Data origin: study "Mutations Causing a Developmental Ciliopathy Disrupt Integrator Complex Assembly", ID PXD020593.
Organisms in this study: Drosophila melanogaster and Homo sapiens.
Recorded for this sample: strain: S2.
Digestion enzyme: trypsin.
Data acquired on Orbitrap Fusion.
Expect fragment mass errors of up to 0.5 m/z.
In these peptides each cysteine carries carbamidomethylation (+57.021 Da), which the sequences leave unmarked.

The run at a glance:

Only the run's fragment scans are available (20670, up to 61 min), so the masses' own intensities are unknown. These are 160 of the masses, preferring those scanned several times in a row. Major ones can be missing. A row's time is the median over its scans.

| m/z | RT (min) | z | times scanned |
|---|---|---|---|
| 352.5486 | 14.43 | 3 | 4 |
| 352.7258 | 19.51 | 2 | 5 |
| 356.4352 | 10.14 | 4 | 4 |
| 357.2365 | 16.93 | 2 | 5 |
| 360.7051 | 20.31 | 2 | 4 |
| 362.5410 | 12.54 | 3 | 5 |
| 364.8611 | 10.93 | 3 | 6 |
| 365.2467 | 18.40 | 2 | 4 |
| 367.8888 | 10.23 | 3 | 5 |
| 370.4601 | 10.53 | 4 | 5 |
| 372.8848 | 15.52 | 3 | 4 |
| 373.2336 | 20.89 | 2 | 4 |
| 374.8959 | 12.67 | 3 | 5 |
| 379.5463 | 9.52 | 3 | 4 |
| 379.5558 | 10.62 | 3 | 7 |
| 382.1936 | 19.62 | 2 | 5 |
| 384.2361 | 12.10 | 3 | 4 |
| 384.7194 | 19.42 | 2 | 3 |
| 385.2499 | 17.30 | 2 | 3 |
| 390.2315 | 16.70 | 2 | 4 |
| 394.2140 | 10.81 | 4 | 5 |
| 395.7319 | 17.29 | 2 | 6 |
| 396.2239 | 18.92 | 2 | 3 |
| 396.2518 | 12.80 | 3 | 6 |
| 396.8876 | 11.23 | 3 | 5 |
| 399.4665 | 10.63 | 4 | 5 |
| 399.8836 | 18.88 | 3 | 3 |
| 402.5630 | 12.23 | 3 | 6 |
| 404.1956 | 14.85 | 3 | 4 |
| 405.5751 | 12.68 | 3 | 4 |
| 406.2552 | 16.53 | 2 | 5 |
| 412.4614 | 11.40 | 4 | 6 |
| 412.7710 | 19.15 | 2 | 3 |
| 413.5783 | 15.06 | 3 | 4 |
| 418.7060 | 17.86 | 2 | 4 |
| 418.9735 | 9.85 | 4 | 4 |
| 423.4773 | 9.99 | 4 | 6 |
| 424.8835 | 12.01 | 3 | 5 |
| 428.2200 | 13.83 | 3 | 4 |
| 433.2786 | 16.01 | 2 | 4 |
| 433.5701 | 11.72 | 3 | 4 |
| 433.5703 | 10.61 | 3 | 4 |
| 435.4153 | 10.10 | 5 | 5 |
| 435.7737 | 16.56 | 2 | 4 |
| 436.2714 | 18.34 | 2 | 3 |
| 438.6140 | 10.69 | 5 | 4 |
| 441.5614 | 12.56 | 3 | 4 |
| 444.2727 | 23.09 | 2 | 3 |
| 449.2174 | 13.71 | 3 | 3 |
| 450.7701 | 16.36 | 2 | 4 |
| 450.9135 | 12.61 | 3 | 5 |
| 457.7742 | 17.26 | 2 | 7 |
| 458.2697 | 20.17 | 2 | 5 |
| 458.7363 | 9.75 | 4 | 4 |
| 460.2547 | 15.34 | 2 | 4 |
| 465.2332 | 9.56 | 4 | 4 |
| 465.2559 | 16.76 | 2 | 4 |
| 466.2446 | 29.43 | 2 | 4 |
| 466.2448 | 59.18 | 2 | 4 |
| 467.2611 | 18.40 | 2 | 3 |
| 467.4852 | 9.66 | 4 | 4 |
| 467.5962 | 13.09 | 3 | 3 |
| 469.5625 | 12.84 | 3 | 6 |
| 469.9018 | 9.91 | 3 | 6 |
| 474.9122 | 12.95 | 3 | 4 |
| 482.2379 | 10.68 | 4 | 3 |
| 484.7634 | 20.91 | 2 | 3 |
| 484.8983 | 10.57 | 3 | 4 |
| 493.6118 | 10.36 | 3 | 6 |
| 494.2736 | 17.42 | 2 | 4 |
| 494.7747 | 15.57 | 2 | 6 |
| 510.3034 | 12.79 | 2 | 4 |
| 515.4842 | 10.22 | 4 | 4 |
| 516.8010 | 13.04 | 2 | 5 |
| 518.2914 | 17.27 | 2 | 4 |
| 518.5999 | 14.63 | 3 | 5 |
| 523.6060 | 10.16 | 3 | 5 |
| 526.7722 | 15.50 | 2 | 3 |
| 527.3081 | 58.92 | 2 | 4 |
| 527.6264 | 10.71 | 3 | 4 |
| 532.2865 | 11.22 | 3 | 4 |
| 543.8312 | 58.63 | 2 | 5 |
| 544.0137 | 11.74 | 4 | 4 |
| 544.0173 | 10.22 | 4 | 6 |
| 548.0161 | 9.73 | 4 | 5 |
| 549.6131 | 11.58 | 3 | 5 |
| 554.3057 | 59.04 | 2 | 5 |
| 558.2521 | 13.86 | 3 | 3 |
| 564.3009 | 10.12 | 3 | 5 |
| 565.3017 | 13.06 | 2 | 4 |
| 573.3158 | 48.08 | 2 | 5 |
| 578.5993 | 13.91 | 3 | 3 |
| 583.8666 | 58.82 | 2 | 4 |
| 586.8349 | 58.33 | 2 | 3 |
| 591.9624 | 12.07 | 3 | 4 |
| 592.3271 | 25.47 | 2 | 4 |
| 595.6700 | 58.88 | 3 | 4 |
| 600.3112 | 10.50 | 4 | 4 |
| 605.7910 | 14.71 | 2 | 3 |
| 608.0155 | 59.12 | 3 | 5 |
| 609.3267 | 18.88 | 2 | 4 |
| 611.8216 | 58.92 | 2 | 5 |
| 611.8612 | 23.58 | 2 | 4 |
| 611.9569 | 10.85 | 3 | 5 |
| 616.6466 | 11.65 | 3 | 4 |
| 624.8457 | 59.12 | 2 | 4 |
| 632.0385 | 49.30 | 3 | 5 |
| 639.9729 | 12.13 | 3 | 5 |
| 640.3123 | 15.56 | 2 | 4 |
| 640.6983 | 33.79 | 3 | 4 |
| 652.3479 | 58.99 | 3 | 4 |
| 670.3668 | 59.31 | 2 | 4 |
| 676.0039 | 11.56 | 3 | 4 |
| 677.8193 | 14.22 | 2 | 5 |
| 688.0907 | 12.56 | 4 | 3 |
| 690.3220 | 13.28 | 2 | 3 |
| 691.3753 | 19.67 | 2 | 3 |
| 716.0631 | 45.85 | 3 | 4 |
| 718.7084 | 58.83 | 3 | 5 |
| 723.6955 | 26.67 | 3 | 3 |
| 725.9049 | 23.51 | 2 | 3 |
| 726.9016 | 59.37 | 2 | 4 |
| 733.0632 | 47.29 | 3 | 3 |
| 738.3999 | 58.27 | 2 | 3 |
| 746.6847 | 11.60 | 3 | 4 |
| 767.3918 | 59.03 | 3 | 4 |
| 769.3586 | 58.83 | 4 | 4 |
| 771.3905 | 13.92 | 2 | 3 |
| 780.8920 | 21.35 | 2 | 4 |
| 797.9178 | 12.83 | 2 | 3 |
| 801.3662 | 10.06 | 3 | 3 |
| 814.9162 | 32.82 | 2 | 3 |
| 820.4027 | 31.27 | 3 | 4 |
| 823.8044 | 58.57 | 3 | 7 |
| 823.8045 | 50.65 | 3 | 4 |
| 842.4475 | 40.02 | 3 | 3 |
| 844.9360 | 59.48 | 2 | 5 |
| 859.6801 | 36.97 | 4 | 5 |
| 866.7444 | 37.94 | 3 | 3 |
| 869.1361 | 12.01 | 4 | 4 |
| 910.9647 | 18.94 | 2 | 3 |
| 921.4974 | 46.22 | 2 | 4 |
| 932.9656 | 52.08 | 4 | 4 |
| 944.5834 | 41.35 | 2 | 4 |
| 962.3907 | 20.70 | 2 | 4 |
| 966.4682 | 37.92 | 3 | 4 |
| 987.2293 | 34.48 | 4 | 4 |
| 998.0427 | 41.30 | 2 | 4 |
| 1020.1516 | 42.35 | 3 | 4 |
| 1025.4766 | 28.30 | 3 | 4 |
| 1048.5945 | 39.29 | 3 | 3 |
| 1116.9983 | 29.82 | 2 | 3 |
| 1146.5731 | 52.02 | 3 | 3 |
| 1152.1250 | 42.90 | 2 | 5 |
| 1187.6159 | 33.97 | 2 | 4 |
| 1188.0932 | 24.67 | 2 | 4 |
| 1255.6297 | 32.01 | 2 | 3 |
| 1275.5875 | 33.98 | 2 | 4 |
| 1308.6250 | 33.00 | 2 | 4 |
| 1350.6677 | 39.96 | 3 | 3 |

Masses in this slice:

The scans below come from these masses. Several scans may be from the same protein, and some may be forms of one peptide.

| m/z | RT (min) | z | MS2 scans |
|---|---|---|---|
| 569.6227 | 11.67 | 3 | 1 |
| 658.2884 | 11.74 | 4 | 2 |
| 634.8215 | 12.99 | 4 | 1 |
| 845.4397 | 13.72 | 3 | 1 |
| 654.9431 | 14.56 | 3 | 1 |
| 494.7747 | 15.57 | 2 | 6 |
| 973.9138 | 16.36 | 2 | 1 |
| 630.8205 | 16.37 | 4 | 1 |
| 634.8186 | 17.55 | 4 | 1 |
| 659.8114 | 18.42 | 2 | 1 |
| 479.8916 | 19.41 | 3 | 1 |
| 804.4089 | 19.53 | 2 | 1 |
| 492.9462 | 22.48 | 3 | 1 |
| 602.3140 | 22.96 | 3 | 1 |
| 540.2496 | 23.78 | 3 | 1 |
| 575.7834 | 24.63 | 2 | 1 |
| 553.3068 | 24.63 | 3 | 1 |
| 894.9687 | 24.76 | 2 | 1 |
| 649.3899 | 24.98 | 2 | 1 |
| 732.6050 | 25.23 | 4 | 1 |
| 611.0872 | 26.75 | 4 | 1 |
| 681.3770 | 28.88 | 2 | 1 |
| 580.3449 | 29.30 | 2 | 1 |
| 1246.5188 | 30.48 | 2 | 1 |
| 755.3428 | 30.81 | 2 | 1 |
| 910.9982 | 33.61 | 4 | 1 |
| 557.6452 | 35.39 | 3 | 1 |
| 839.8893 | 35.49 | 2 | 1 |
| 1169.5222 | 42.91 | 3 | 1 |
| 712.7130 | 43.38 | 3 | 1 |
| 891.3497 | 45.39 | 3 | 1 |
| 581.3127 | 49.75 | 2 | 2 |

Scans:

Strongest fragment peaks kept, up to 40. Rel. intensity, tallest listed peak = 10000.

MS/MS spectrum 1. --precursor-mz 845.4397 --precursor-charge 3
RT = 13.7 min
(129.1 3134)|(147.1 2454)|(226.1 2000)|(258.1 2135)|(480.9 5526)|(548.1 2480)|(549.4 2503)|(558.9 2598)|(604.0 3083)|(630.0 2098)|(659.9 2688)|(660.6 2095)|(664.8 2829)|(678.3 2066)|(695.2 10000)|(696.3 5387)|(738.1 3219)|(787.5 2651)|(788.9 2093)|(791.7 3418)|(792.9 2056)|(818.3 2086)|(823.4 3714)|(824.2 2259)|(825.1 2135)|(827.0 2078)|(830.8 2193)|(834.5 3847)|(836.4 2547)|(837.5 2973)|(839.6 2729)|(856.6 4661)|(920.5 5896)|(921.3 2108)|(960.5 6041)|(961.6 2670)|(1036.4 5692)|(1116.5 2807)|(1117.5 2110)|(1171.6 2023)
Peak identities: y6 = 695.2, y7 +K = 823.4, y8 +H = 960.5, y10 +GV = 1116.5, y10^2 = 558.9, y12^2 +IV = 664.8, y19^2 = 1036.4, b8 = 818.3, b11^2 +QME = 604.0, b12^2 +I = 660.6, b14^2 +VG = 738.1, b16^2 +VH = 856.6, b17^2 +K = 920.5, y2-18 = 258.1, y6-17 = 678.3, b22-18^2 = 1171.6, b22^3 or b15^2 = 787.5, p-18^3 = 839.6, y6 isotope = 696.3, y7 isotope = 824.2, y8 isotope = 961.6, y10 isotope = 1117.5
Best hit: SYGRPISGQMEIVGVHKPQHGTR
Confidence: highly likely, 90%
Runners-up: -

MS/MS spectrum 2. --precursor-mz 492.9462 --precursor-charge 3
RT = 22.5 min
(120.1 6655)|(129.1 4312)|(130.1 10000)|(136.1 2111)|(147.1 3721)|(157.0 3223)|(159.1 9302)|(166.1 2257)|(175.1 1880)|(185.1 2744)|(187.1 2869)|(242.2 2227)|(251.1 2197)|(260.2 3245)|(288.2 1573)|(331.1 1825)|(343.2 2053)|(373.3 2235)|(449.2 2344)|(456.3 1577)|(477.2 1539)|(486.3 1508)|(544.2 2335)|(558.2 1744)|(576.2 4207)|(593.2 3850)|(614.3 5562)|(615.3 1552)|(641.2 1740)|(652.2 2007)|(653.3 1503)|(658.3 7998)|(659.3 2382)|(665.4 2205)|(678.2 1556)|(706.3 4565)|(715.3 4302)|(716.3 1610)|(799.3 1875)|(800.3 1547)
Peak identities: y1 +K = 147.1, y2 +L = 260.2, y3 +I = 373.3, y3^2 = 187.1, y4 +L = 486.3, y6 +GA = 614.3, y7 +T = 715.3, b4 = 477.2, b5 +V = 576.2, y1-18 = 129.1, y2-18 = 242.2, b5-18 = 558.2, b10-17^2 or b10-18^2 = 544.2, immonium W = 159.1, y6 isotope = 615.3, y7 isotope = 716.3
Best hit: KCSTVWTGALILK
Confidence: almost certain, 99%
Runners-up: -

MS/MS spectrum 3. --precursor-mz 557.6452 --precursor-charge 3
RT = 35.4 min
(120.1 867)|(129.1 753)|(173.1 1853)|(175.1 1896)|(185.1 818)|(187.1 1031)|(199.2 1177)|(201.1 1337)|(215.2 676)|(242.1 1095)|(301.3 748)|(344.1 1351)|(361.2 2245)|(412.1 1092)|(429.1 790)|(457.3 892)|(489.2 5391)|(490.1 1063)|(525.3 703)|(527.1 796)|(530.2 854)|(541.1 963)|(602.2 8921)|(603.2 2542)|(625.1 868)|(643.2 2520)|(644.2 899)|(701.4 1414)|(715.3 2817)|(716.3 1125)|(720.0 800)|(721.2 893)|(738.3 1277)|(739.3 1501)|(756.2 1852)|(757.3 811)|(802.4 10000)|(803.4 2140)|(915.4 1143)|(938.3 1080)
Peak identities: y1 +R = 175.1, y2 +W = 361.2, y3 +Q = 489.2, y4 +L = 602.2, y5 +L = 715.3, y6 +S = 802.4, y7 +L = 915.4, b2 +LT = 215.2, b4 +QN = 457.3, b6 +AD = 643.2, b7 +L = 756.2, y2-17 = 344.1, y12-18^2 = 720.0, b6-18 = 625.1, b7-18 = 738.3, a2 = 187.1, a4 = 429.1, y3 isotope = 490.1, y4 isotope = 603.2, b6 isotope = 644.2, y5 isotope = 716.3, b7 isotope = 757.3, y6 isotope = 803.4
Best hit: LTQNADLLSLLQWR
Confidence: almost certain, 99%
Runners-up: -

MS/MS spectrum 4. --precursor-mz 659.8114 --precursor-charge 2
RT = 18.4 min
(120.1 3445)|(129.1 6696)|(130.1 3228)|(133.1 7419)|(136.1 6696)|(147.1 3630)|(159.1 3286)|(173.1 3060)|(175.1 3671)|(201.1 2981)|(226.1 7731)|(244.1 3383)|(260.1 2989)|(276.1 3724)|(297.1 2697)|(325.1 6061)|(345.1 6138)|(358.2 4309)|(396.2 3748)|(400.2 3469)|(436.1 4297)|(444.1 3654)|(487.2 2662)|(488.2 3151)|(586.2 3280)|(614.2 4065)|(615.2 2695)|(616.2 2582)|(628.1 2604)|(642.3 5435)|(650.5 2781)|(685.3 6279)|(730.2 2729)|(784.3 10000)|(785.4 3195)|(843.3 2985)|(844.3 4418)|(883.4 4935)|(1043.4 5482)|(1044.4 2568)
Peak identities: y1 +K = 147.1, y2 +P = 244.1, y4 +GG = 358.2, y5 +E = 487.2, y6 +V = 586.2, y7 +V = 685.3, y8 +V = 784.3, y9 +V = 883.4, y10 +C = 1043.4, b2 +DC = 276.1, b3 +C = 436.1, y1-18 = 129.1, y2-18 = 226.1, p-18^2 = 650.5, y8 isotope = 785.4, y10 isotope = 1044.4
Best hit: DCCVVVVEGGPK
Confidence: almost certain, 99%
Runners-up: -

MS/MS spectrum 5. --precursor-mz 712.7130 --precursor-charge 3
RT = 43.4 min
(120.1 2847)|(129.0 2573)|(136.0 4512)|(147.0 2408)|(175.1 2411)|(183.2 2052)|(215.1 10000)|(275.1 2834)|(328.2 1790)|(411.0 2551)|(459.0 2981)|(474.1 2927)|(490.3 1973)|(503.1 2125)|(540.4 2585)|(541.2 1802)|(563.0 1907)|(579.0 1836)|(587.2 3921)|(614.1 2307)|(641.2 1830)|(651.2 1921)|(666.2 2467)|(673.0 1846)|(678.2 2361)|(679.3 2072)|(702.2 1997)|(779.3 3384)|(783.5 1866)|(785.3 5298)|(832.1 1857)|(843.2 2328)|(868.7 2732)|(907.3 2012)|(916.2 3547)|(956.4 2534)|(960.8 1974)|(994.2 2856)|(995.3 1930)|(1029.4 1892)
Peak identities: y1 +K = 147.0, y2 +Q = 275.1, y4 +DL = 503.1, y5 +Y = 666.2, y6 +L = 779.3, y7 +Q = 907.3, y14^2 = 832.1, b4 = 474.1, b5 +I = 587.2, b8 +LSE = 916.2, b9 +I = 1029.4, y1-18 = 129.0, immonium Y = 136.0
Best hit: LCAEILSEILSQLYDLQK
Confidence: almost certain, 99%
Runners-up: -

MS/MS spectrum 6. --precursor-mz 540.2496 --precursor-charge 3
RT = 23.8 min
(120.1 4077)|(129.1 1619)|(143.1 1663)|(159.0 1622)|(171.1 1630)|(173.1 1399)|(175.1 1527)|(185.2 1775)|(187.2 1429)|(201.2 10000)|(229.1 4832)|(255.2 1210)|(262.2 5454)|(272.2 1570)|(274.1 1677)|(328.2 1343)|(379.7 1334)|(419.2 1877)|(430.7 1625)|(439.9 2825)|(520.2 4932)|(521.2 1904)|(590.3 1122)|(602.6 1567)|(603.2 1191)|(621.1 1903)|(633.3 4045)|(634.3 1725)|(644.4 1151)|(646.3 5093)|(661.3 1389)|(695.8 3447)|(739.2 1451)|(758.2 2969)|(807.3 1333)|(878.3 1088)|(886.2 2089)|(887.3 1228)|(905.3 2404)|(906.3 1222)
Peak identities: y1 +R = 175.1, y2 +S = 262.2, y5 +EDD = 621.1, y6 +H = 758.2, y6^2 = 379.7, y7 +F = 905.3, y10^2 +GEL = 602.6, y11^2 +S = 646.3, y12^2 +V = 695.8, b2 +DL = 229.1, b3 +V = 328.2, a2 = 201.2, immonium F = 120.1, y7 isotope = 906.3
Best hit: DLVSGELFHEDDSR
Confidence: almost certain, 99%
Runners-up: -

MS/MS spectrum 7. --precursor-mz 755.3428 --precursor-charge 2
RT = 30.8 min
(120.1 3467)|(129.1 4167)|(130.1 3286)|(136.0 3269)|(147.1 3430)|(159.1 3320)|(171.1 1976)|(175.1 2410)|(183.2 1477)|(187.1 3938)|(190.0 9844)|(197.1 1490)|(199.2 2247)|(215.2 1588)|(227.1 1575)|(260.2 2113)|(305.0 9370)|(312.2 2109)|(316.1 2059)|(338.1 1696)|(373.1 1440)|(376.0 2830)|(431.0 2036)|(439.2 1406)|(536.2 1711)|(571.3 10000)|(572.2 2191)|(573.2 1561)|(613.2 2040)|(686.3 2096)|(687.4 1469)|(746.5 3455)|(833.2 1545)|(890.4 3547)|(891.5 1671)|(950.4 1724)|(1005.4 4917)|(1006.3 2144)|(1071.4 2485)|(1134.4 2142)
Peak identities: y1 +K = 147.1, y2 +L = 260.2, y3 +L = 373.1, y5 +PT = 571.3, y6 +D = 686.3, y8 +GF = 890.4, y9 +D = 1005.4, y10 +E = 1134.4, b1 +(ac)-M(ox) = 190.0, b2 +D = 305.0, b3 +A = 376.0, p-18^2 = 746.5, immonium F = 120.1, y5 isotope = 572.2, y8 isotope = 891.5, y9 isotope = 1006.3
Best hit: (ac)-M(ox)DAEDGFDPTLLK
Confidence: almost certain, 99%
Runners-up: -

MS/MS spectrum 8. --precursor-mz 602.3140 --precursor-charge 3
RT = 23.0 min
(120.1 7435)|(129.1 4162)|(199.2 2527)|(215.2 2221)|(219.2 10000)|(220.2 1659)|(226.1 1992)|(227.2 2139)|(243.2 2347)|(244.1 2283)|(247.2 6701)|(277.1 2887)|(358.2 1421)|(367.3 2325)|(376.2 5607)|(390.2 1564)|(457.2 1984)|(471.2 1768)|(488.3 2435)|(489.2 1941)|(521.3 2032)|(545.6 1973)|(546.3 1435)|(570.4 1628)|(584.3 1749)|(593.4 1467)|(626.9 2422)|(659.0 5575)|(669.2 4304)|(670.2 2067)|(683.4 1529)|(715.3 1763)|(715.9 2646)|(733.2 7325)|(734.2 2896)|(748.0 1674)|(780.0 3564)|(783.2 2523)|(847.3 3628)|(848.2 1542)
Peak identities: y5 = 521.3, y7 +PD = 733.2, y7^2 = 367.3, y8 +N = 847.3, y9^2 +K = 488.3, y10^2 +D = 545.6, y12^2 +IL = 659.0, y14^2 +EI = 780.0, b2 +VF = 247.2, b3 +E = 376.2, y2-17 = 215.2, y11-18^2 = 593.4, b5-18 = 584.3, a2 = 219.2, immonium F = 120.1, y7 isotope = 734.2, y8 isotope = 848.2
Best hit: VFEIILDKNPDM(ox)AAGR
Confidence: almost certain, 99%
Runners-up: -

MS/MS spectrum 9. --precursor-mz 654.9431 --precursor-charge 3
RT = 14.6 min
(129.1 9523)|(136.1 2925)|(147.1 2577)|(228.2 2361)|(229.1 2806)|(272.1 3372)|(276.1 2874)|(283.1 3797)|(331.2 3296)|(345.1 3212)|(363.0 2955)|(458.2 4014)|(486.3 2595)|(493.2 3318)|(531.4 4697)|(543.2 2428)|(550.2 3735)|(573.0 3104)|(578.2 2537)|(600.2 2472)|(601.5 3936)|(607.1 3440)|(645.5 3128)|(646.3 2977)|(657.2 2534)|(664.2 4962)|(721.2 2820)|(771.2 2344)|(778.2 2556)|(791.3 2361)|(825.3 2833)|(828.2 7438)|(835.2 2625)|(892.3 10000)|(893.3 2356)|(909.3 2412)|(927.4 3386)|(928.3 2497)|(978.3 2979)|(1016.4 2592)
Peak identities: y5 = 493.2, y6 +G = 550.2, y7 +G = 607.1, y8 +G = 664.2, y9 +G = 721.2, y10 +G = 778.2, y11 +G = 835.2, y12 +G = 892.3, y16^2 = 601.5, b2 +DC = 276.1, b3 +S = 363.0, b11^2 or b4-18 = 458.2, y12 isotope = 893.3
Best hit: DCSLGGGGGPGGVGGGGGGGGGGM(ox)R
Confidence: highly likely, 90%
Runners-up: -

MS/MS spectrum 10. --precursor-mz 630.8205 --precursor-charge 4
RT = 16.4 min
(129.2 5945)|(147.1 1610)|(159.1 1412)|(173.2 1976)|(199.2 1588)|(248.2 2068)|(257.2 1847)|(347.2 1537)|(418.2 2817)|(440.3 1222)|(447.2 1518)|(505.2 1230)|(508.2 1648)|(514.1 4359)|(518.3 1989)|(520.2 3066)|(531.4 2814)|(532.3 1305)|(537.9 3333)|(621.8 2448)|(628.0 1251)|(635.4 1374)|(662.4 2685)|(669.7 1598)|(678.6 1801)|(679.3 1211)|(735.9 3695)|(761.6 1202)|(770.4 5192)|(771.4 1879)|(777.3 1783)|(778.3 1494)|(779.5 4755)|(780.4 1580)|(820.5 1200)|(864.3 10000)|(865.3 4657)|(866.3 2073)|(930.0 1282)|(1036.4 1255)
Peak identities: y1 +K = 147.1, y2 +T = 248.2, y3 +V = 347.2, y4 +A = 418.2, y5 +L = 531.4, y6 +M = 662.4, y7 +D = 777.3, y8 +S = 864.3, b2 +KK = 257.2, b11^2 = 635.4, b13^2 +SN = 735.9, b14^2 +S = 779.5, b14^3 = 520.2, b17^2 +VSD = 930.0, b14-18^2 = 770.4, b2^2 or y1-18 = 129.2, y5 isotope = 532.3, y8 isotope = 865.3
Best hit: KKPNLDKESNDSNSVSDMLAVTK
Confidence: almost certain, 99%
Runners-up: -

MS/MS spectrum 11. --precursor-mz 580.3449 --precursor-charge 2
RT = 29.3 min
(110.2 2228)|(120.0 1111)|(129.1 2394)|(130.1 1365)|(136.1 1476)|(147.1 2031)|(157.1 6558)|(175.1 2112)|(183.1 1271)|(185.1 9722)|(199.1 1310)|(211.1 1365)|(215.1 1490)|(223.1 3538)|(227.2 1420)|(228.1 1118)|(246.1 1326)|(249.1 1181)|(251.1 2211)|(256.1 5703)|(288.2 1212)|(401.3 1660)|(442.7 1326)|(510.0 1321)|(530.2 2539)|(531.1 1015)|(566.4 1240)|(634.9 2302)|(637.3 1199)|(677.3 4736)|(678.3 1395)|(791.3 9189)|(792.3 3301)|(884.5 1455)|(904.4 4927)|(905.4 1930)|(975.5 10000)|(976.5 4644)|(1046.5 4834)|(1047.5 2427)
Peak identities: y1 +R = 175.1, y2 +L = 288.2, y3 +L = 401.3, y4 +E = 530.2, y5 +F = 677.3, y6 +N = 791.3, y7 +L = 904.4, y8 +A = 975.5, y9 +A = 1046.5, b2 +IA = 185.1, b3 +A = 256.1, a2 = 157.1, immonium F = 120.0, y4 isotope = 531.1, y5 isotope = 678.3, y6 isotope = 792.3, y7 isotope = 905.4, y8 isotope = 976.5, y9 isotope = 1047.5
Best hit: IAALNFELLR
Confidence: almost certain, 99%
Runners-up: -

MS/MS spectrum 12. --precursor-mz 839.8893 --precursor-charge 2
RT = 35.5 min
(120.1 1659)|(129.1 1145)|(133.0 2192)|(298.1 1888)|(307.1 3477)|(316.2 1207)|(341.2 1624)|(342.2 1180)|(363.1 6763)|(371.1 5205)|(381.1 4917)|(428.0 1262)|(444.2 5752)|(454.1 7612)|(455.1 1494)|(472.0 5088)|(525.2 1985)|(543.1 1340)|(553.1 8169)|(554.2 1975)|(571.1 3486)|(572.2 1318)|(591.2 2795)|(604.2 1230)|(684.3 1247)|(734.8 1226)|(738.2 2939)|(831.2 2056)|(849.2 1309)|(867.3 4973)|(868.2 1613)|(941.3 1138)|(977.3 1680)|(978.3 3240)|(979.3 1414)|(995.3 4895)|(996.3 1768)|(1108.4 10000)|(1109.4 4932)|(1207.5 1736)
Peak identities: y2 +CK = 307.1, y3 +H = 444.2, y4 +F = 591.2, y5 +F = 738.2, y6 +E = 867.3, y7 +Q = 995.3, y8 +L = 1108.4, y9 +V = 1207.5, y9^2 = 604.2, y11^2 +CT = 734.8, b3 +(pyro)-QVC = 371.1, b4 +T = 472.0, b5 +V = 571.1, b6 +L = 684.3, b8 +QE = 941.3, y1-18 = 129.1, y6-18 = 849.2, y7-18 = 977.3, b4-18 = 454.1, b5-18 = 553.1, a5 = 543.1, immonium F = 120.1, b5 isotope = 572.2, y6 isotope = 868.2, y7 isotope = 996.3, y8 isotope = 1109.4
Best hit: (pyro)-QVCTVLQEFFHCK
Confidence: almost certain, 99%
Runners-up: -

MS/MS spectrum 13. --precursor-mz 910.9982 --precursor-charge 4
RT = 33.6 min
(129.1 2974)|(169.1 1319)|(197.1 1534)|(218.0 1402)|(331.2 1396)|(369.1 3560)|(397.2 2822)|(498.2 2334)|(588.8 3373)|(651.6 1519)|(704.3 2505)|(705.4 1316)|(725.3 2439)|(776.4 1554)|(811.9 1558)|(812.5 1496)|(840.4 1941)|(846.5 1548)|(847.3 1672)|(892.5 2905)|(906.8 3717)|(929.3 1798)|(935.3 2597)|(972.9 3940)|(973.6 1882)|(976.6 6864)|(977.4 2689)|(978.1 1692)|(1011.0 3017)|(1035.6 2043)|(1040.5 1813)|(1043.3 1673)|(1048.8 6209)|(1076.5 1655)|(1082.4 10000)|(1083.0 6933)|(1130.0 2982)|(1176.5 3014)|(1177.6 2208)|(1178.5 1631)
Peak identities: y6 = 704.3, y10 = 1176.5, y10^2 = 588.8, y17^2 = 976.6, y18^2 +K = 1040.5, y22^3 = 846.5, y24^3 +EH = 935.3, y25^3 +I = 972.9, y27^3 +NL = 1048.8, y28^3 +T = 1082.4, b4 = 397.2, b5 +T = 498.2, b7 +NL = 725.3, y1-18 = 129.1, a4 = 369.1, y17^3 or b12^2 = 651.6, p-18^4 = 906.8, y6 isotope = 705.4, y10 isotope = 1177.6
Best hit: (pyro)-QTAITNLIEHPTQMKPPNEPLKPVYLPVFLTK
Confidence: highly likely, 90%
Runners-up: -

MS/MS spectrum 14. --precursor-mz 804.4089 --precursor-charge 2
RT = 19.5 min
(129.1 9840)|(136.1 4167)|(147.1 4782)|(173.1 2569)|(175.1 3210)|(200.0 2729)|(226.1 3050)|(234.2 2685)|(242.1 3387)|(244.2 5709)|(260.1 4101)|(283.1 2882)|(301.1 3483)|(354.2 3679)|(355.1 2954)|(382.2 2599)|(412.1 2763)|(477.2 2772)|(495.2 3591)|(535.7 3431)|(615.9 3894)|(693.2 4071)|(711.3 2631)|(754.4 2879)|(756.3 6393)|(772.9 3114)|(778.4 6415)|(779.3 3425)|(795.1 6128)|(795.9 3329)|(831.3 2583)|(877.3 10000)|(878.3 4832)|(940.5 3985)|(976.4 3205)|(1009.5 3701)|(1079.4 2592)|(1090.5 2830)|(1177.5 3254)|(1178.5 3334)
Peak identities: y1 +K = 147.1, y2 +L = 260.1, y7 = 778.4, y8 +V = 877.3, y9 +V = 976.4, y10 +N = 1090.5, y11 +S = 1177.5, b2 +GA = 129.1, b3 +A = 200.0, b4 +T = 301.1, y2-18 = 242.1, b4-18 = 283.1, b5-18 = 412.1, p-18^2 = 795.1, y7 isotope = 779.3, y8 isotope = 878.3
Best hit: GAATESNVVTCGSILK selected as M+1
Confidence: almost certain, 99%
Runners-up: -

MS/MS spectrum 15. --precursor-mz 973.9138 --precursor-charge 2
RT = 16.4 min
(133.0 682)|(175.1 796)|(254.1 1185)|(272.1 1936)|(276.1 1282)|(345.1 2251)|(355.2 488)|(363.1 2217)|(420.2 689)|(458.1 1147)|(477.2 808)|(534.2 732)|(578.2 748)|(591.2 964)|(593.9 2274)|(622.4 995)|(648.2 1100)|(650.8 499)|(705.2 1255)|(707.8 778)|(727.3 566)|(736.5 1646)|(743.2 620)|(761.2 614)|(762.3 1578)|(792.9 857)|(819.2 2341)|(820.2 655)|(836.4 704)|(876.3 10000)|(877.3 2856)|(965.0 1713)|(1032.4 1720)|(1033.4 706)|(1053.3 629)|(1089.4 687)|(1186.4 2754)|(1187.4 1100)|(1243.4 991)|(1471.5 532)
Relative to scan 9, the neutral mass is about 15.99 Da lighter. Shared peaks include that scan's b2. Moved by the same mass: that scan's y5 to 477.2, y6 to 534.2, y7 to 591.2, y8 to 648.2, y9 to 705.2.
Peak identities: y1 +R = 175.1, y4 +GGM = 420.2, y5 +G = 477.2, y6 +G = 534.2, y7 +G = 591.2, y8 +G = 648.2, y9 +G = 705.2, y10 +G = 762.3, y11 +G = 819.2, y12 +G = 876.3, y14 +GV = 1032.4, y15 +G = 1089.4, y16 +P = 1186.4, y16^2 = 593.9, y17 +G = 1243.4, y17^2 = 622.4, y18^2 +G = 650.8, y20^2 +GG = 707.8, y21 +G = 1471.5, y21^2 = 736.5, y22^2 +L = 792.9, y23^2 +S = 836.4, b2 +DC = 276.1, b9 = 761.2, b4-18 = 458.1, b9-18 = 743.2, b13-18 = 1053.3, b3-18 or y3-18 = 345.1, y3 or b3 = 363.1, p-18^2 = 965.0, y11 isotope = 820.2, y12 isotope = 877.3, y14 isotope = 1033.4, y16 isotope = 1187.4
Best hit: DCSLGGGGGPGGVGGGGGGGGGGMR
Confidence: almost certain, 99%
Runners-up: -

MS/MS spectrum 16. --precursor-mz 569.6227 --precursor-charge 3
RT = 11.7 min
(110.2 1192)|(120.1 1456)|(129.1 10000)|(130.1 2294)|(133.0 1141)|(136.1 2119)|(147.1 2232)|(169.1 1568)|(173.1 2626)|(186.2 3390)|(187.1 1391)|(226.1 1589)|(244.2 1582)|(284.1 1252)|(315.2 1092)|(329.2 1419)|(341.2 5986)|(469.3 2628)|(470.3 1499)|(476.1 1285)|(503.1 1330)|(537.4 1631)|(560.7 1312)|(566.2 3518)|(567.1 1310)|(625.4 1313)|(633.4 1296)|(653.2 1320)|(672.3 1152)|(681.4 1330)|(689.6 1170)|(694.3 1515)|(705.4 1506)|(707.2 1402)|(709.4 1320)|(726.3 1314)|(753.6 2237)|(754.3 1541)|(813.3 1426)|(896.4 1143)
Peak identities: y1 +K = 147.1, y2 +P = 244.2, y3 +P = 341.2, y4 +Q = 469.3, y5 +P = 566.2, y6 +C = 726.3, y7 +S = 813.3, b3 +KSL = 329.2, b7 = 709.4, y1-18 = 129.1, y2-18 = 226.1, y5 isotope = 567.1
Best hit: KSLPPGEANSCPQPPK
Confidence: almost certain, 99%
Runners-up: -

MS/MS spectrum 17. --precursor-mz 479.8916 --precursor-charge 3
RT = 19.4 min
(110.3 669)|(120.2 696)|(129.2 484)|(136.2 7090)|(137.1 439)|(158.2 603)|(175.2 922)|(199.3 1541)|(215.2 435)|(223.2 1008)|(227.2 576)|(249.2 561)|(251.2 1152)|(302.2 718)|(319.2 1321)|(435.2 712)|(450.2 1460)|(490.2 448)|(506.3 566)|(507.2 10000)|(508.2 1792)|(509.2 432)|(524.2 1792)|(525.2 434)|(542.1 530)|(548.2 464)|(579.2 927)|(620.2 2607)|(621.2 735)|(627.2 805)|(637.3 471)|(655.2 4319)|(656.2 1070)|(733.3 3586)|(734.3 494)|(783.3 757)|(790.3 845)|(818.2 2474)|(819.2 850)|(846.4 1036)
Peak identities: y1 +R = 175.2, y3 +SG = 319.2, y4 +M = 450.2, y5 +G = 507.2, y6 +L = 620.2, y7 +Y = 783.3, b2 +HI = 251.2, b5 +DTG = 524.2, b6 +M = 655.2, b7 +Y = 818.2, y1-17 = 158.2, y2-17 = 215.2, y5-17 = 490.2, b5-18 = 506.3, b6-18 = 637.3, a2 = 223.2, immonium Y = 136.2, y5 isotope = 508.2, b5 isotope = 525.2, y6 isotope = 621.2, b6 isotope = 656.2, b7 isotope = 819.2
Best hit: HIDTGMYLGMSGR
Confidence: almost certain, 99%
Runners-up: -

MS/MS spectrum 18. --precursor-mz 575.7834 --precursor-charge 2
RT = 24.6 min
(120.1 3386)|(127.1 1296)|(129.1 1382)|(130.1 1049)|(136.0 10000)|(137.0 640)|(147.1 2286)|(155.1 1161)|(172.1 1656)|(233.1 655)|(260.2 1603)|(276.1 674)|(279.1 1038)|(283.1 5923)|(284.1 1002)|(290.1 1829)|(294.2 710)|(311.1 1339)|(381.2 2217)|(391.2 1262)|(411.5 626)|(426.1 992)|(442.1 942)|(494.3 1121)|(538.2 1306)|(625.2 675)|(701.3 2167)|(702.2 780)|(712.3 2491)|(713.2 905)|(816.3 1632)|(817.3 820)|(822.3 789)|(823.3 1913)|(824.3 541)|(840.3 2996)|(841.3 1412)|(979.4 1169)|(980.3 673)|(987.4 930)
Peak identities: y1 +K = 147.1, y2 +F = 294.2, y3 +S = 381.2, y4 +I = 494.3, y5 +M = 625.2, y6 +S = 712.3, b2 +YF = 311.1, y1-18 = 129.1, y2-18 = 276.1, y7-18 = 822.3, y7-17 = 823.3, a2 = 283.1, y7 or b7-17 = 840.3, b8-17 or y8 = 987.4, immonium F = 120.1, y6 isotope = 713.2, y7-17 isotope = 824.3
Best hit: YFQSMISFK
Confidence: almost certain, 99%
Runners-up: -

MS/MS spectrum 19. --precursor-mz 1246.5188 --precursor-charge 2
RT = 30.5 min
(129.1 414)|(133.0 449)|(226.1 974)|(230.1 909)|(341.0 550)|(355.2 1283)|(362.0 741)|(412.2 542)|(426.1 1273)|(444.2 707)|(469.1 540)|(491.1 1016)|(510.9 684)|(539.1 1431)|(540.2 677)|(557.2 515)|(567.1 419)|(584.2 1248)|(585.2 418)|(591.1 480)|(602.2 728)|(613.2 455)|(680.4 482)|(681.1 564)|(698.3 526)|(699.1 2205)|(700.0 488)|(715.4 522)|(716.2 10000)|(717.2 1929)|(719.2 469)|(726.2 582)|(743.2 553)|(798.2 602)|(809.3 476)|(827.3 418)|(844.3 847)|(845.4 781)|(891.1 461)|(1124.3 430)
Peak identities: y1 +N = 133.0, y4 +GGD = 362.0, y5 +E = 491.1, y7 +PQ = 716.2, b2 +DN = 230.1, b4 +LT = 444.2, b5 +L = 557.2, b6 +W = 743.2, b7 +T = 844.3, y6-17 = 602.2, y7-18 = 698.3, y7-17 = 699.1, b4-18 = 426.1, b5-18 = 539.1, b6-17 = 726.2, a6 = 715.4, y7-17 isotope = 700.0, y7 isotope = 717.2
Best hit: DNLTLWTSDTQGDEAEPQEGGDN
Confidence: highly likely, 90%
Runners-up: -

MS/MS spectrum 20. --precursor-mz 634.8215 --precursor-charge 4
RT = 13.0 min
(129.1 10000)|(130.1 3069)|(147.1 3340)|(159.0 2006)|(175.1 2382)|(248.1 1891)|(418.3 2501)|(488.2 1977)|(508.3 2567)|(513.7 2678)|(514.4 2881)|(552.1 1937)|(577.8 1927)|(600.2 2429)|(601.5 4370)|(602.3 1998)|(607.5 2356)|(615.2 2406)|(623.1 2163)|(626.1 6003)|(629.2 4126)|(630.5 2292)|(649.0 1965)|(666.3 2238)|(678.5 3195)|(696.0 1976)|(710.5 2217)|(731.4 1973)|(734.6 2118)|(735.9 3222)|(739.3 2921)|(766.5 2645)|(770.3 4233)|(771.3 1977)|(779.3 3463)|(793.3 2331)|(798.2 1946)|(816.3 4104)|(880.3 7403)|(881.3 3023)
Against scan 10, this peptide measures about 16.00 Da heavier. Shared peaks include scan 10's b13^2, b14^2, y1, y2 and y4. Moved by the same mass: that scan's y6 to 678.5, y7 to 793.3, y8 to 880.3.
Peak identities: y1 +K = 147.1, y2 +T = 248.1, y4 +AV = 418.3, y6 +M(ox)L = 678.5, y7 +D = 793.3, y8 +S = 880.3, b10^2 = 577.8, b13^2 +DSN = 735.9, b14^2 +S = 779.3, y1-18 or b2^2 = 129.1, p-18^4 = 630.5, y8 isotope = 881.3
Best hit: KKPNLDKESNDSNSVSDM(ox)LAVTK
Confidence: almost certain, 99%
Runners-up: -

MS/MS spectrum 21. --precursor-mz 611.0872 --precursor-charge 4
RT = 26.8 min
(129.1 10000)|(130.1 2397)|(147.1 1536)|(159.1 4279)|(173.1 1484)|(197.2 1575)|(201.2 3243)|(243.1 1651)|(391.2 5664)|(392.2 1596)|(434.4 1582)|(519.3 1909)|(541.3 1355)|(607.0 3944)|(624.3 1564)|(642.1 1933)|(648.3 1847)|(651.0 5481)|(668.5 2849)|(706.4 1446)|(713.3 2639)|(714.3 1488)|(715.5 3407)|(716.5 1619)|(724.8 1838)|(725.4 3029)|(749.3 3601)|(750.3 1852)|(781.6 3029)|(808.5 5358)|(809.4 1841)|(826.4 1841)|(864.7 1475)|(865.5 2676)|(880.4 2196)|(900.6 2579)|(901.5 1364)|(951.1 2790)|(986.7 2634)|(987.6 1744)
Peak identities: y1 +K = 147.1, y3 +PF = 391.2, y4 +K = 519.3, y5 +E = 648.3, y6 +T = 749.3, y7 +M = 880.4, y11^2 = 651.0, y11^3 = 434.4, y12^2 +E = 715.5, y13^2 +W = 808.5, y14^2 +L = 864.7, y15^2 +A = 900.6, y16^2 +T = 951.1, y17^2 +A = 986.7, b5 = 541.3, b7 +TA = 713.3, b8 +L = 826.4, b12^2 = 668.5, b13^2 +L = 724.8, b14^2 +L = 781.6, y1-18 = 129.1, y12-18^2 = 706.4, b6-18 = 624.3, immonium W = 159.1, y3 isotope = 392.2, b7 isotope = 714.3, y6 isotope = 750.3
Best hit: KIEVATALWEHGLLMTEKPFK
Confidence: almost certain, 99%
Runners-up: -

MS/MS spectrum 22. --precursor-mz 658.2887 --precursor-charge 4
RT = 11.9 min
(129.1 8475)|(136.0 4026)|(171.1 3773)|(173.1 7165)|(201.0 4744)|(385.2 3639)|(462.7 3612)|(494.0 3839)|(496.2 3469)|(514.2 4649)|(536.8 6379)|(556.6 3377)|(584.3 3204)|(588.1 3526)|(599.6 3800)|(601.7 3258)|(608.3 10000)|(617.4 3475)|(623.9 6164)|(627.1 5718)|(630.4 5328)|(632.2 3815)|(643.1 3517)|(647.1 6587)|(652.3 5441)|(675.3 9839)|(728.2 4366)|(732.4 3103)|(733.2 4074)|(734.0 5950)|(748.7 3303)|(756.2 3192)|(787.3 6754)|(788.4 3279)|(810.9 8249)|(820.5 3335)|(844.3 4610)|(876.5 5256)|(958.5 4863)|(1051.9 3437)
Peak identities: y3 +THK = 385.2, y4 +E = 514.2, y5 +I = 627.1, y6 +T = 728.2, y8 +TE = 958.5, y13^2 = 787.3, y14^2 +N = 844.3, y15^3 +N(deam) = 601.7, y18^2 +EGN = 1051.9, y21^3 +PTE = 810.9, b2 +AE = 201.0, y1-18 = 129.1, a2 = 173.1
Best hit: AEPTEEGNN(deam)NNDEKETETIETHK
Confidence: about even, 40%
Runners-up: AEPTEEGN(deam)NNNDEKETETIETHK (about even, 40%); AEPTEEGNNN(deam)NDEKETETIETHK (less likely, 10%)

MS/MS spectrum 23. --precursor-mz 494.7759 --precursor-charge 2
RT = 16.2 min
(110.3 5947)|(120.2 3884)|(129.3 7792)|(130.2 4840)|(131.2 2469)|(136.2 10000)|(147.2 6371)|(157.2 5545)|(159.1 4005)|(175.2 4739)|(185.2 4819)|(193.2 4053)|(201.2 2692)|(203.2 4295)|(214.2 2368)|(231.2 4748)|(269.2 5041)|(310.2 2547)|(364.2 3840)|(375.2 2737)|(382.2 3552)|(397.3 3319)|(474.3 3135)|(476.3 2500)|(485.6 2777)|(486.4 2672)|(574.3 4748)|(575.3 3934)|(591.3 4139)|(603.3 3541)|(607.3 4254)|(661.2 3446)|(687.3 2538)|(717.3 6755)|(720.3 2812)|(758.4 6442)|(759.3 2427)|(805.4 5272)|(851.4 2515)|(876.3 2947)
Peak identities: y1 +R = 175.2, y3 +VT = 375.2, y4 +V = 474.3, y5 +E = 603.3, y6 +N = 717.3, b2 +SA = 159.1, y1-18 = 157.2, p-18^2 = 485.6
Best hit: SAINEVVTR
Confidence: highly likely, 90%
Runners-up: -

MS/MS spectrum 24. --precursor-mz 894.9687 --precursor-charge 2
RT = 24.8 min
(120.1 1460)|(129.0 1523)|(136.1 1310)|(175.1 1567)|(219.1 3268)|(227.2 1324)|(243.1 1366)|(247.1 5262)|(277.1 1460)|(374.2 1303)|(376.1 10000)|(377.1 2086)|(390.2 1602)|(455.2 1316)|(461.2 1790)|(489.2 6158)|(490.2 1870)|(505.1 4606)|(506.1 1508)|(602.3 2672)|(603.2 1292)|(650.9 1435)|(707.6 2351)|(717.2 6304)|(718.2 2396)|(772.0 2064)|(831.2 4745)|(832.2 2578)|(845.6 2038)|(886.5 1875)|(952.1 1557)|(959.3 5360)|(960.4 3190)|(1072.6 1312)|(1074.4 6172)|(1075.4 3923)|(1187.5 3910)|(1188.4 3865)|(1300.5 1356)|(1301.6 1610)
Compared with scan 8, the neutral mass is about 16.00 Da lighter. The peaks in common include scan 8's b2 and b3. Shifted by that mass, divided by the ion's charge: that scan's y5 to 505.1, y7 to 717.2, y8 to 831.2, y12^2 to 650.9, y14^2 to 772.0.
Peak identities: y1 +R = 175.1, y4 +AAG = 374.2, y5 +M = 505.1, y7 +PD = 717.2, y8 +N = 831.2, y9 +K = 959.3, y10 +D = 1074.4, y11 +L = 1187.5, y12 +I = 1300.5, y12^2 = 650.9, y13^2 +I = 707.6, y14^2 +E = 772.0, y15^2 +F = 845.6, b2 +VF = 247.1, b3 +E = 376.1, b4 +I = 489.2, b5 +I = 602.3, b9 = 1072.6, a2 = 219.1, a4 = 461.2, immonium F = 120.1, b3 isotope = 377.1, b4 isotope = 490.2, y5 isotope = 506.1, y7 isotope = 718.2, y8 isotope = 832.2, y9 isotope = 960.4, y10 isotope = 1075.4
Best hit: VFEIILDKNPDMAAGR
Confidence: almost certain, 99%
Runners-up: -

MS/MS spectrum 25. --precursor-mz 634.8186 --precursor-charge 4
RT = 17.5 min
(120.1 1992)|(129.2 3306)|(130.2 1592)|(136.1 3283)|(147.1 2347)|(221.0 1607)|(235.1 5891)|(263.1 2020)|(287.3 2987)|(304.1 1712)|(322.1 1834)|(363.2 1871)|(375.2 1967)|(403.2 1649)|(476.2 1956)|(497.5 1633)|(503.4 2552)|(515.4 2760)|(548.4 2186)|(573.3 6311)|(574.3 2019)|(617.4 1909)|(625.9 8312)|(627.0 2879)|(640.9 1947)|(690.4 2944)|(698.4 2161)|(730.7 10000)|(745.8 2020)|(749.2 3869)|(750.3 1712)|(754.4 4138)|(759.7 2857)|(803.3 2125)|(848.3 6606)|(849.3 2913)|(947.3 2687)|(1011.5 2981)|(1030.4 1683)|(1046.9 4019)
Peak identities: y3 +STR = 363.2, y4 +L = 476.2, y5 +P = 573.3, y5^2 = 287.3, y7 +DD = 803.3, y9^2 +PE = 515.4, b10^2 = 640.9, b11^2 +V = 690.4, b12^3 +Q = 503.4, y9-18 = 1011.5, b12^2 or b19^3 = 754.4, immonium F = 120.1, immonium Y = 136.1, y5 isotope = 574.3
Best hit: KDKFPNYLHHVQPEDDPLSTR
Confidence: almost certain, 99%
Runners-up: -

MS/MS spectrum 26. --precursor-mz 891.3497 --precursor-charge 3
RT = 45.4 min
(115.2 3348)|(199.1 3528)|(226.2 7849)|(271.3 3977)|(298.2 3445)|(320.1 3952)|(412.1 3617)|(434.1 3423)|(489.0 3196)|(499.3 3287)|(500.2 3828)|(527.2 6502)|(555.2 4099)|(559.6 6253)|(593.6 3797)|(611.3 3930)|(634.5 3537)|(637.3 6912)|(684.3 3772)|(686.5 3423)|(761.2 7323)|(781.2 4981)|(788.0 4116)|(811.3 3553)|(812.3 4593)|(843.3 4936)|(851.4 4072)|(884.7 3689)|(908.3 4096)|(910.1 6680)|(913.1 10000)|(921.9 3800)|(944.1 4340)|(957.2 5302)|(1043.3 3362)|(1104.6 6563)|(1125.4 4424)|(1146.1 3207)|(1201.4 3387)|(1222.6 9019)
Peak identities: none
Best hit: no reliable match

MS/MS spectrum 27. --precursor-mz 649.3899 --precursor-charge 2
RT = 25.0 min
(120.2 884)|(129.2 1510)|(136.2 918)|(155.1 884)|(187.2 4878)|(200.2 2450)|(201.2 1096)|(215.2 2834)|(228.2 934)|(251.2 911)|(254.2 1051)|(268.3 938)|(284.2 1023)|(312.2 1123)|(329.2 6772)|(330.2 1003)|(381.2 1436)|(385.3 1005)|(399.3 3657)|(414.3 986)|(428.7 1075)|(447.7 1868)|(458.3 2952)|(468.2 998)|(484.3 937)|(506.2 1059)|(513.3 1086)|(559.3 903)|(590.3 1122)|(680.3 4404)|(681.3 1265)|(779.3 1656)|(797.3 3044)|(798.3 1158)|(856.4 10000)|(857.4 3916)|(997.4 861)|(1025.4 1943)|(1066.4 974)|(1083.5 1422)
Peak identities: y4 = 458.3, y5 +T = 559.3, y8 +PTV = 856.4, y8^2 = 428.7, y10 +NI = 1083.5, b2 +TI = 215.2, b3 +N = 329.2, y1-18 = 129.2, b3-17 = 312.2, a2 = 187.2, a4 = 414.3, y8 isotope = 857.4
Best hit: TINIPTVTPTLK
Confidence: almost certain, 99%
Runners-up: -

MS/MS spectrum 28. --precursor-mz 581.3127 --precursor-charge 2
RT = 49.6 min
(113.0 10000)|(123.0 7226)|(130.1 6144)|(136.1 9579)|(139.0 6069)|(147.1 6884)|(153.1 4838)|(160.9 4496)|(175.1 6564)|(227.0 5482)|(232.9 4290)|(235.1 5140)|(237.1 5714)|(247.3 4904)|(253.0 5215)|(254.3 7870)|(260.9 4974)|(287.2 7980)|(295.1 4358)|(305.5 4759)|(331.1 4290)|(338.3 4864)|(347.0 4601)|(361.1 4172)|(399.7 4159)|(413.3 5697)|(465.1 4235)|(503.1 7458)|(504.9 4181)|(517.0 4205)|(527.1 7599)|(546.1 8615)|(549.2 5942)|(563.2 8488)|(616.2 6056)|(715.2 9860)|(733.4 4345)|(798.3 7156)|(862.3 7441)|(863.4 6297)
Peak identities: none
Best hit: unassigned

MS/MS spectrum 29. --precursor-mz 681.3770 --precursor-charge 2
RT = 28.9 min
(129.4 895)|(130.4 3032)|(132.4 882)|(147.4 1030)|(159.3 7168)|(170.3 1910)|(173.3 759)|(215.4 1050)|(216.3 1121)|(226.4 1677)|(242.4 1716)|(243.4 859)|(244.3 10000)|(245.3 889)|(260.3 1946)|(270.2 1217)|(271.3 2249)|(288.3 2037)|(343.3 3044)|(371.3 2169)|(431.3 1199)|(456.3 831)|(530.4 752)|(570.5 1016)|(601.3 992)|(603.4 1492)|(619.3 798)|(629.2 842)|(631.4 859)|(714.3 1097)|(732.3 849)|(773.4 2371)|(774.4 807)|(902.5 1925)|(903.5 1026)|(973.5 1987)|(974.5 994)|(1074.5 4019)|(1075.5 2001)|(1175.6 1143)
Peak identities: y2 +PK = 244.3, y3 +V = 343.3, y4 +I = 456.3, y5 +F = 603.4, y7 +GL = 773.4, y8 +E = 902.5, y9 +A = 973.5, y10 +T = 1074.5, y11 +T = 1175.6, b2 +WT = 288.3, b2-18 = 270.2, b3-18 = 371.3, a2 = 260.3, y7 isotope = 774.4, y8 isotope = 903.5, y9 isotope = 974.5, y10 isotope = 1075.5
Best hit: WTTAEGLFIVPK
Confidence: almost certain, 99%
Runners-up: -

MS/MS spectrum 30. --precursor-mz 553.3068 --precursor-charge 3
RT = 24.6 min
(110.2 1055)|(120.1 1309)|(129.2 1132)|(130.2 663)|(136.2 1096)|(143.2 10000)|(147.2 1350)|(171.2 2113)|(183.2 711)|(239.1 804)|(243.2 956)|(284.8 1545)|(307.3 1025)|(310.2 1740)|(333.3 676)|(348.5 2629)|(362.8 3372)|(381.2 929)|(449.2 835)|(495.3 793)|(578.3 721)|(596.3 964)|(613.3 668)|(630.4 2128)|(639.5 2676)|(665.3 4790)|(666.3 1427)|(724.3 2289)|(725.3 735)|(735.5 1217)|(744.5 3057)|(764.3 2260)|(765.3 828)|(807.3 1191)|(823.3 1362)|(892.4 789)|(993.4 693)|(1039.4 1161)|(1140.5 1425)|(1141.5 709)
Peak identities: y1 +K = 147.2, y2 +Y = 310.2, y4 +NA = 495.3, y6 +LG = 665.3, y6^2 = 333.3, y7 +V = 764.3, y8 +Q = 892.4, y9 +F = 1039.4, y10 +T = 1140.5, y13^2 +PLH = 744.5, b2 +GL = 171.2, b9 = 993.4, y1-18 = 129.2, y13-18^2 = 735.5, a2 = 143.2, y3 or b4 = 381.2, b12-18^2 or y11-18^2 = 630.4, y11^2 or b12^2 = 639.5, immonium H = 110.2, immonium F = 120.1, immonium Y = 136.2, y6 isotope = 666.3, y7 isotope = 765.3, y10 isotope = 1141.5
Best hit: GLPLHTFQVLGNAYK
Confidence: almost certain, 99%
Runners-up: -

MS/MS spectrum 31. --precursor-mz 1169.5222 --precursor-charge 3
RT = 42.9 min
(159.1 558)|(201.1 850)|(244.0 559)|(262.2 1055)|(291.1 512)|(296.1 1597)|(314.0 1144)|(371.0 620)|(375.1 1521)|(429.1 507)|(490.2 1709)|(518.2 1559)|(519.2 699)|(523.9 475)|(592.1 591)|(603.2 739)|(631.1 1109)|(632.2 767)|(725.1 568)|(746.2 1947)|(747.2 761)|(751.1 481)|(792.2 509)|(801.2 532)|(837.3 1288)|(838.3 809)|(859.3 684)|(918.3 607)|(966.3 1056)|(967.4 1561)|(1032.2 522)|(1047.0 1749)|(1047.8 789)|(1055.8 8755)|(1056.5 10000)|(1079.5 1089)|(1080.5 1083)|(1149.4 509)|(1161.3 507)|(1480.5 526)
Peak identities: y3 +SGK = 291.1, y6 +DDA = 592.1, y10^2 = 518.2, y11 +D = 1149.4, y14^2 +LTQ = 746.2, y19^2 = 1047.0, b2 +QD = 244.0, b3 +M = 375.1, b7 = 801.2, b18-18^2 = 1055.8, immonium W = 159.1
Best hit: QDMPDDVPAMEWWDSVILTQDLETVDDASGK
Confidence: highly likely, 90%
Runners-up: -

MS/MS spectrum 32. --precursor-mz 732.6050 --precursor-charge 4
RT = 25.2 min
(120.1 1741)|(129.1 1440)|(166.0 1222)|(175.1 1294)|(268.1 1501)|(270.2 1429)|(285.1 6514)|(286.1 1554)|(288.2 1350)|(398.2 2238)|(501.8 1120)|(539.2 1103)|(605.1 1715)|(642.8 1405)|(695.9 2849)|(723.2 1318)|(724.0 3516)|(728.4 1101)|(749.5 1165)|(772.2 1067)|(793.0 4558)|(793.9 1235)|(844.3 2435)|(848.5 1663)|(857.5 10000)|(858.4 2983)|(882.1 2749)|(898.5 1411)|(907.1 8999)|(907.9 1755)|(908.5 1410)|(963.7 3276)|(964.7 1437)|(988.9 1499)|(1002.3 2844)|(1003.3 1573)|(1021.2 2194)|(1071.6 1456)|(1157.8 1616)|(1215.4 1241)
Peak identities: y1 +R = 175.1, y2 +L = 288.2, y4 +HN = 539.2, y6 +GK = 724.0, y12^2 = 749.5, y13^2 +S = 793.0, y14^2 +E = 857.5, y15^2 +V = 907.1, y16^2 +I = 963.7, y16^3 = 642.8, y17^2 +D = 1021.2, y18^2 +T = 1071.6, y20^2 +GD = 1157.8, y21^2 +D = 1215.4, y22^3 +T = 844.3, y23^3 +L = 882.1, b2 +FH = 285.1, b3 +L = 398.2, b9 = 1002.3, b9^2 = 501.8, y14-18^2 = 848.5, y2-18 or y4^2 = 270.2, y15^3 or b16-18^3 = 605.1, b14^2 or y20^3 = 772.2, p-18^4 = 728.4, immonium F = 120.1, b9 isotope = 1003.3
Best hit: FHLTDGDTDIVESLMRDEEGKHNLR
Confidence: almost certain, 99%
Runners-up: -

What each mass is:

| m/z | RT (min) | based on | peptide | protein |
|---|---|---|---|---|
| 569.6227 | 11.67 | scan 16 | KSLPPGEANSCPQPPK | NO66 |
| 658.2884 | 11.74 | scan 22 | AEPTEEGNN(deam)NNDEKETETIETHK (site uncertain) | NO66 |
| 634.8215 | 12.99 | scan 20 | KKPNLDKESNDSNSVSDM(ox)LAVTK | NO66 |
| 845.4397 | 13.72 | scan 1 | SYGRPISGQMEIVGVHKPQHGTR | GH21273p (Q9VNA3) |
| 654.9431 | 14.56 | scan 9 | DCSLGGGGGPGGVGGGGGGGGGGM(ox)R | CNBP |
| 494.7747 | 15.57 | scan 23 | SAINEVVTR | RpL31 |
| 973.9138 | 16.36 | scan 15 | DCSLGGGGGPGGVGGGGGGGGGGMR | CNBP |
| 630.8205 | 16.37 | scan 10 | KKPNLDKESNDSNSVSDMLAVTK | NO66 |
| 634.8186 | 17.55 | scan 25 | KDKFPNYLHHVQPEDDPLSTR | nito |
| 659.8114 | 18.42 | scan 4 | DCCVVVVEGGPK | Prp3 |
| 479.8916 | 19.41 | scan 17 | HIDTGMYLGMSGR | GH21273p (Q9VNA3) |
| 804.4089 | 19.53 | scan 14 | GAATESNVVTCGSILK selected as M+1 | GH21273p (Q9VNA3) |
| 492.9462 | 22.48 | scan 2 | KCSTVWTGALILK | nito |
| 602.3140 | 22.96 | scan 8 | VFEIILDKNPDM(ox)AAGR | eIF2beta |
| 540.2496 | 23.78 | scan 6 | DLVSGELFHEDDSR | spg |
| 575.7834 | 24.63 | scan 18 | YFQSMISFK | NO66 |
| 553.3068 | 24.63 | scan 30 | GLPLHTFQVLGNAYK | NO66 |
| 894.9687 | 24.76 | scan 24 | VFEIILDKNPDMAAGR | eIF2beta |
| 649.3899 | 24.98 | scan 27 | TINIPTVTPTLK | Prp3 |
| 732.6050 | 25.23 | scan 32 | FHLTDGDTDIVESLMRDEEGKHNLR | nito |
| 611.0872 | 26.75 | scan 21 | KIEVATALWEHGLLMTEKPFK | NO66 |
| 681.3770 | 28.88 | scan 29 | WTTAEGLFIVPK | GH21273p (Q9VNA3) |
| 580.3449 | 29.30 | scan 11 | IAALNFELLR | CG4364 |
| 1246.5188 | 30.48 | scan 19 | DNLTLWTSDTQGDEAEPQEGGDN | 14-3-3zeta |
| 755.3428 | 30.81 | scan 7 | (ac)-M(ox)DAEDGFDPTLLK | eIF2beta |
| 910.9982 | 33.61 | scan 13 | (pyro)-QTAITNLIEHPTQMKPPNEPLKPVYLPVFLTK | Prp3 |
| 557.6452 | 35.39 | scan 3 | LTQNADLLSLLQWR | spg |
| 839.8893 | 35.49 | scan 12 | (pyro)-QVCTVLQEFFHCK | NO66 |
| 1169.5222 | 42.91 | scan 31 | QDMPDDVPAMEWWDSVILTQDLETVDDASGK | Prp3 |
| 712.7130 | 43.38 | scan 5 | LCAEILSEILSQLYDLQK | spg |
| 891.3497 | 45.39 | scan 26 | not assigned | - |
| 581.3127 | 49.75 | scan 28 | not assigned | - |

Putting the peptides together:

- Scans 1, 14, 17 and 29: 4 peptides of GH21273p (BEST:LD29996, Q9VNA3). These scans cover residues 19-34 and 155-202 of its 216 residues.
- Scans 2, 25 and 32: 3 peptides of RNA-binding protein spenito (nito, Q7KMJ6). These scans cover residues 294-314, 630-642 and 650-674 of its 793 residues.
- Scans 3, 5 and 6: 3 peptides of Sponge, isoform E (spg, Q9VAS8). These scans cover residues 594-607, 829-842 and 865-882 of its 2187 residues.
- Scans 4, 13, 27 and 31: 4 peptides of Precursor RNA processing 3, isoform A (Prp3, Q9VW52). These scans cover residues 184-195, 296-326, 331-362 and 499-510 of its 598 residues.
- Scans 7, 8 and 24: 2 peptides of Eukaryotic translation initiation factor 2 subunit 2 (eIF2beta, P41375). These scans cover residues 1-13 and 162-177 of its 312 residues.
- Scans 10, 12, 16, 18, 20, 21, 22 and 30: 7 peptides of Bifunctional lysine-specific demethylase and histidyl-hydroxylase NO66 (NO66, Q7K4H4). These scans cover residues 31-53, 154-169, 184-206, 248-256, 321-333, 464-478 and 633-653 of its 653 residues.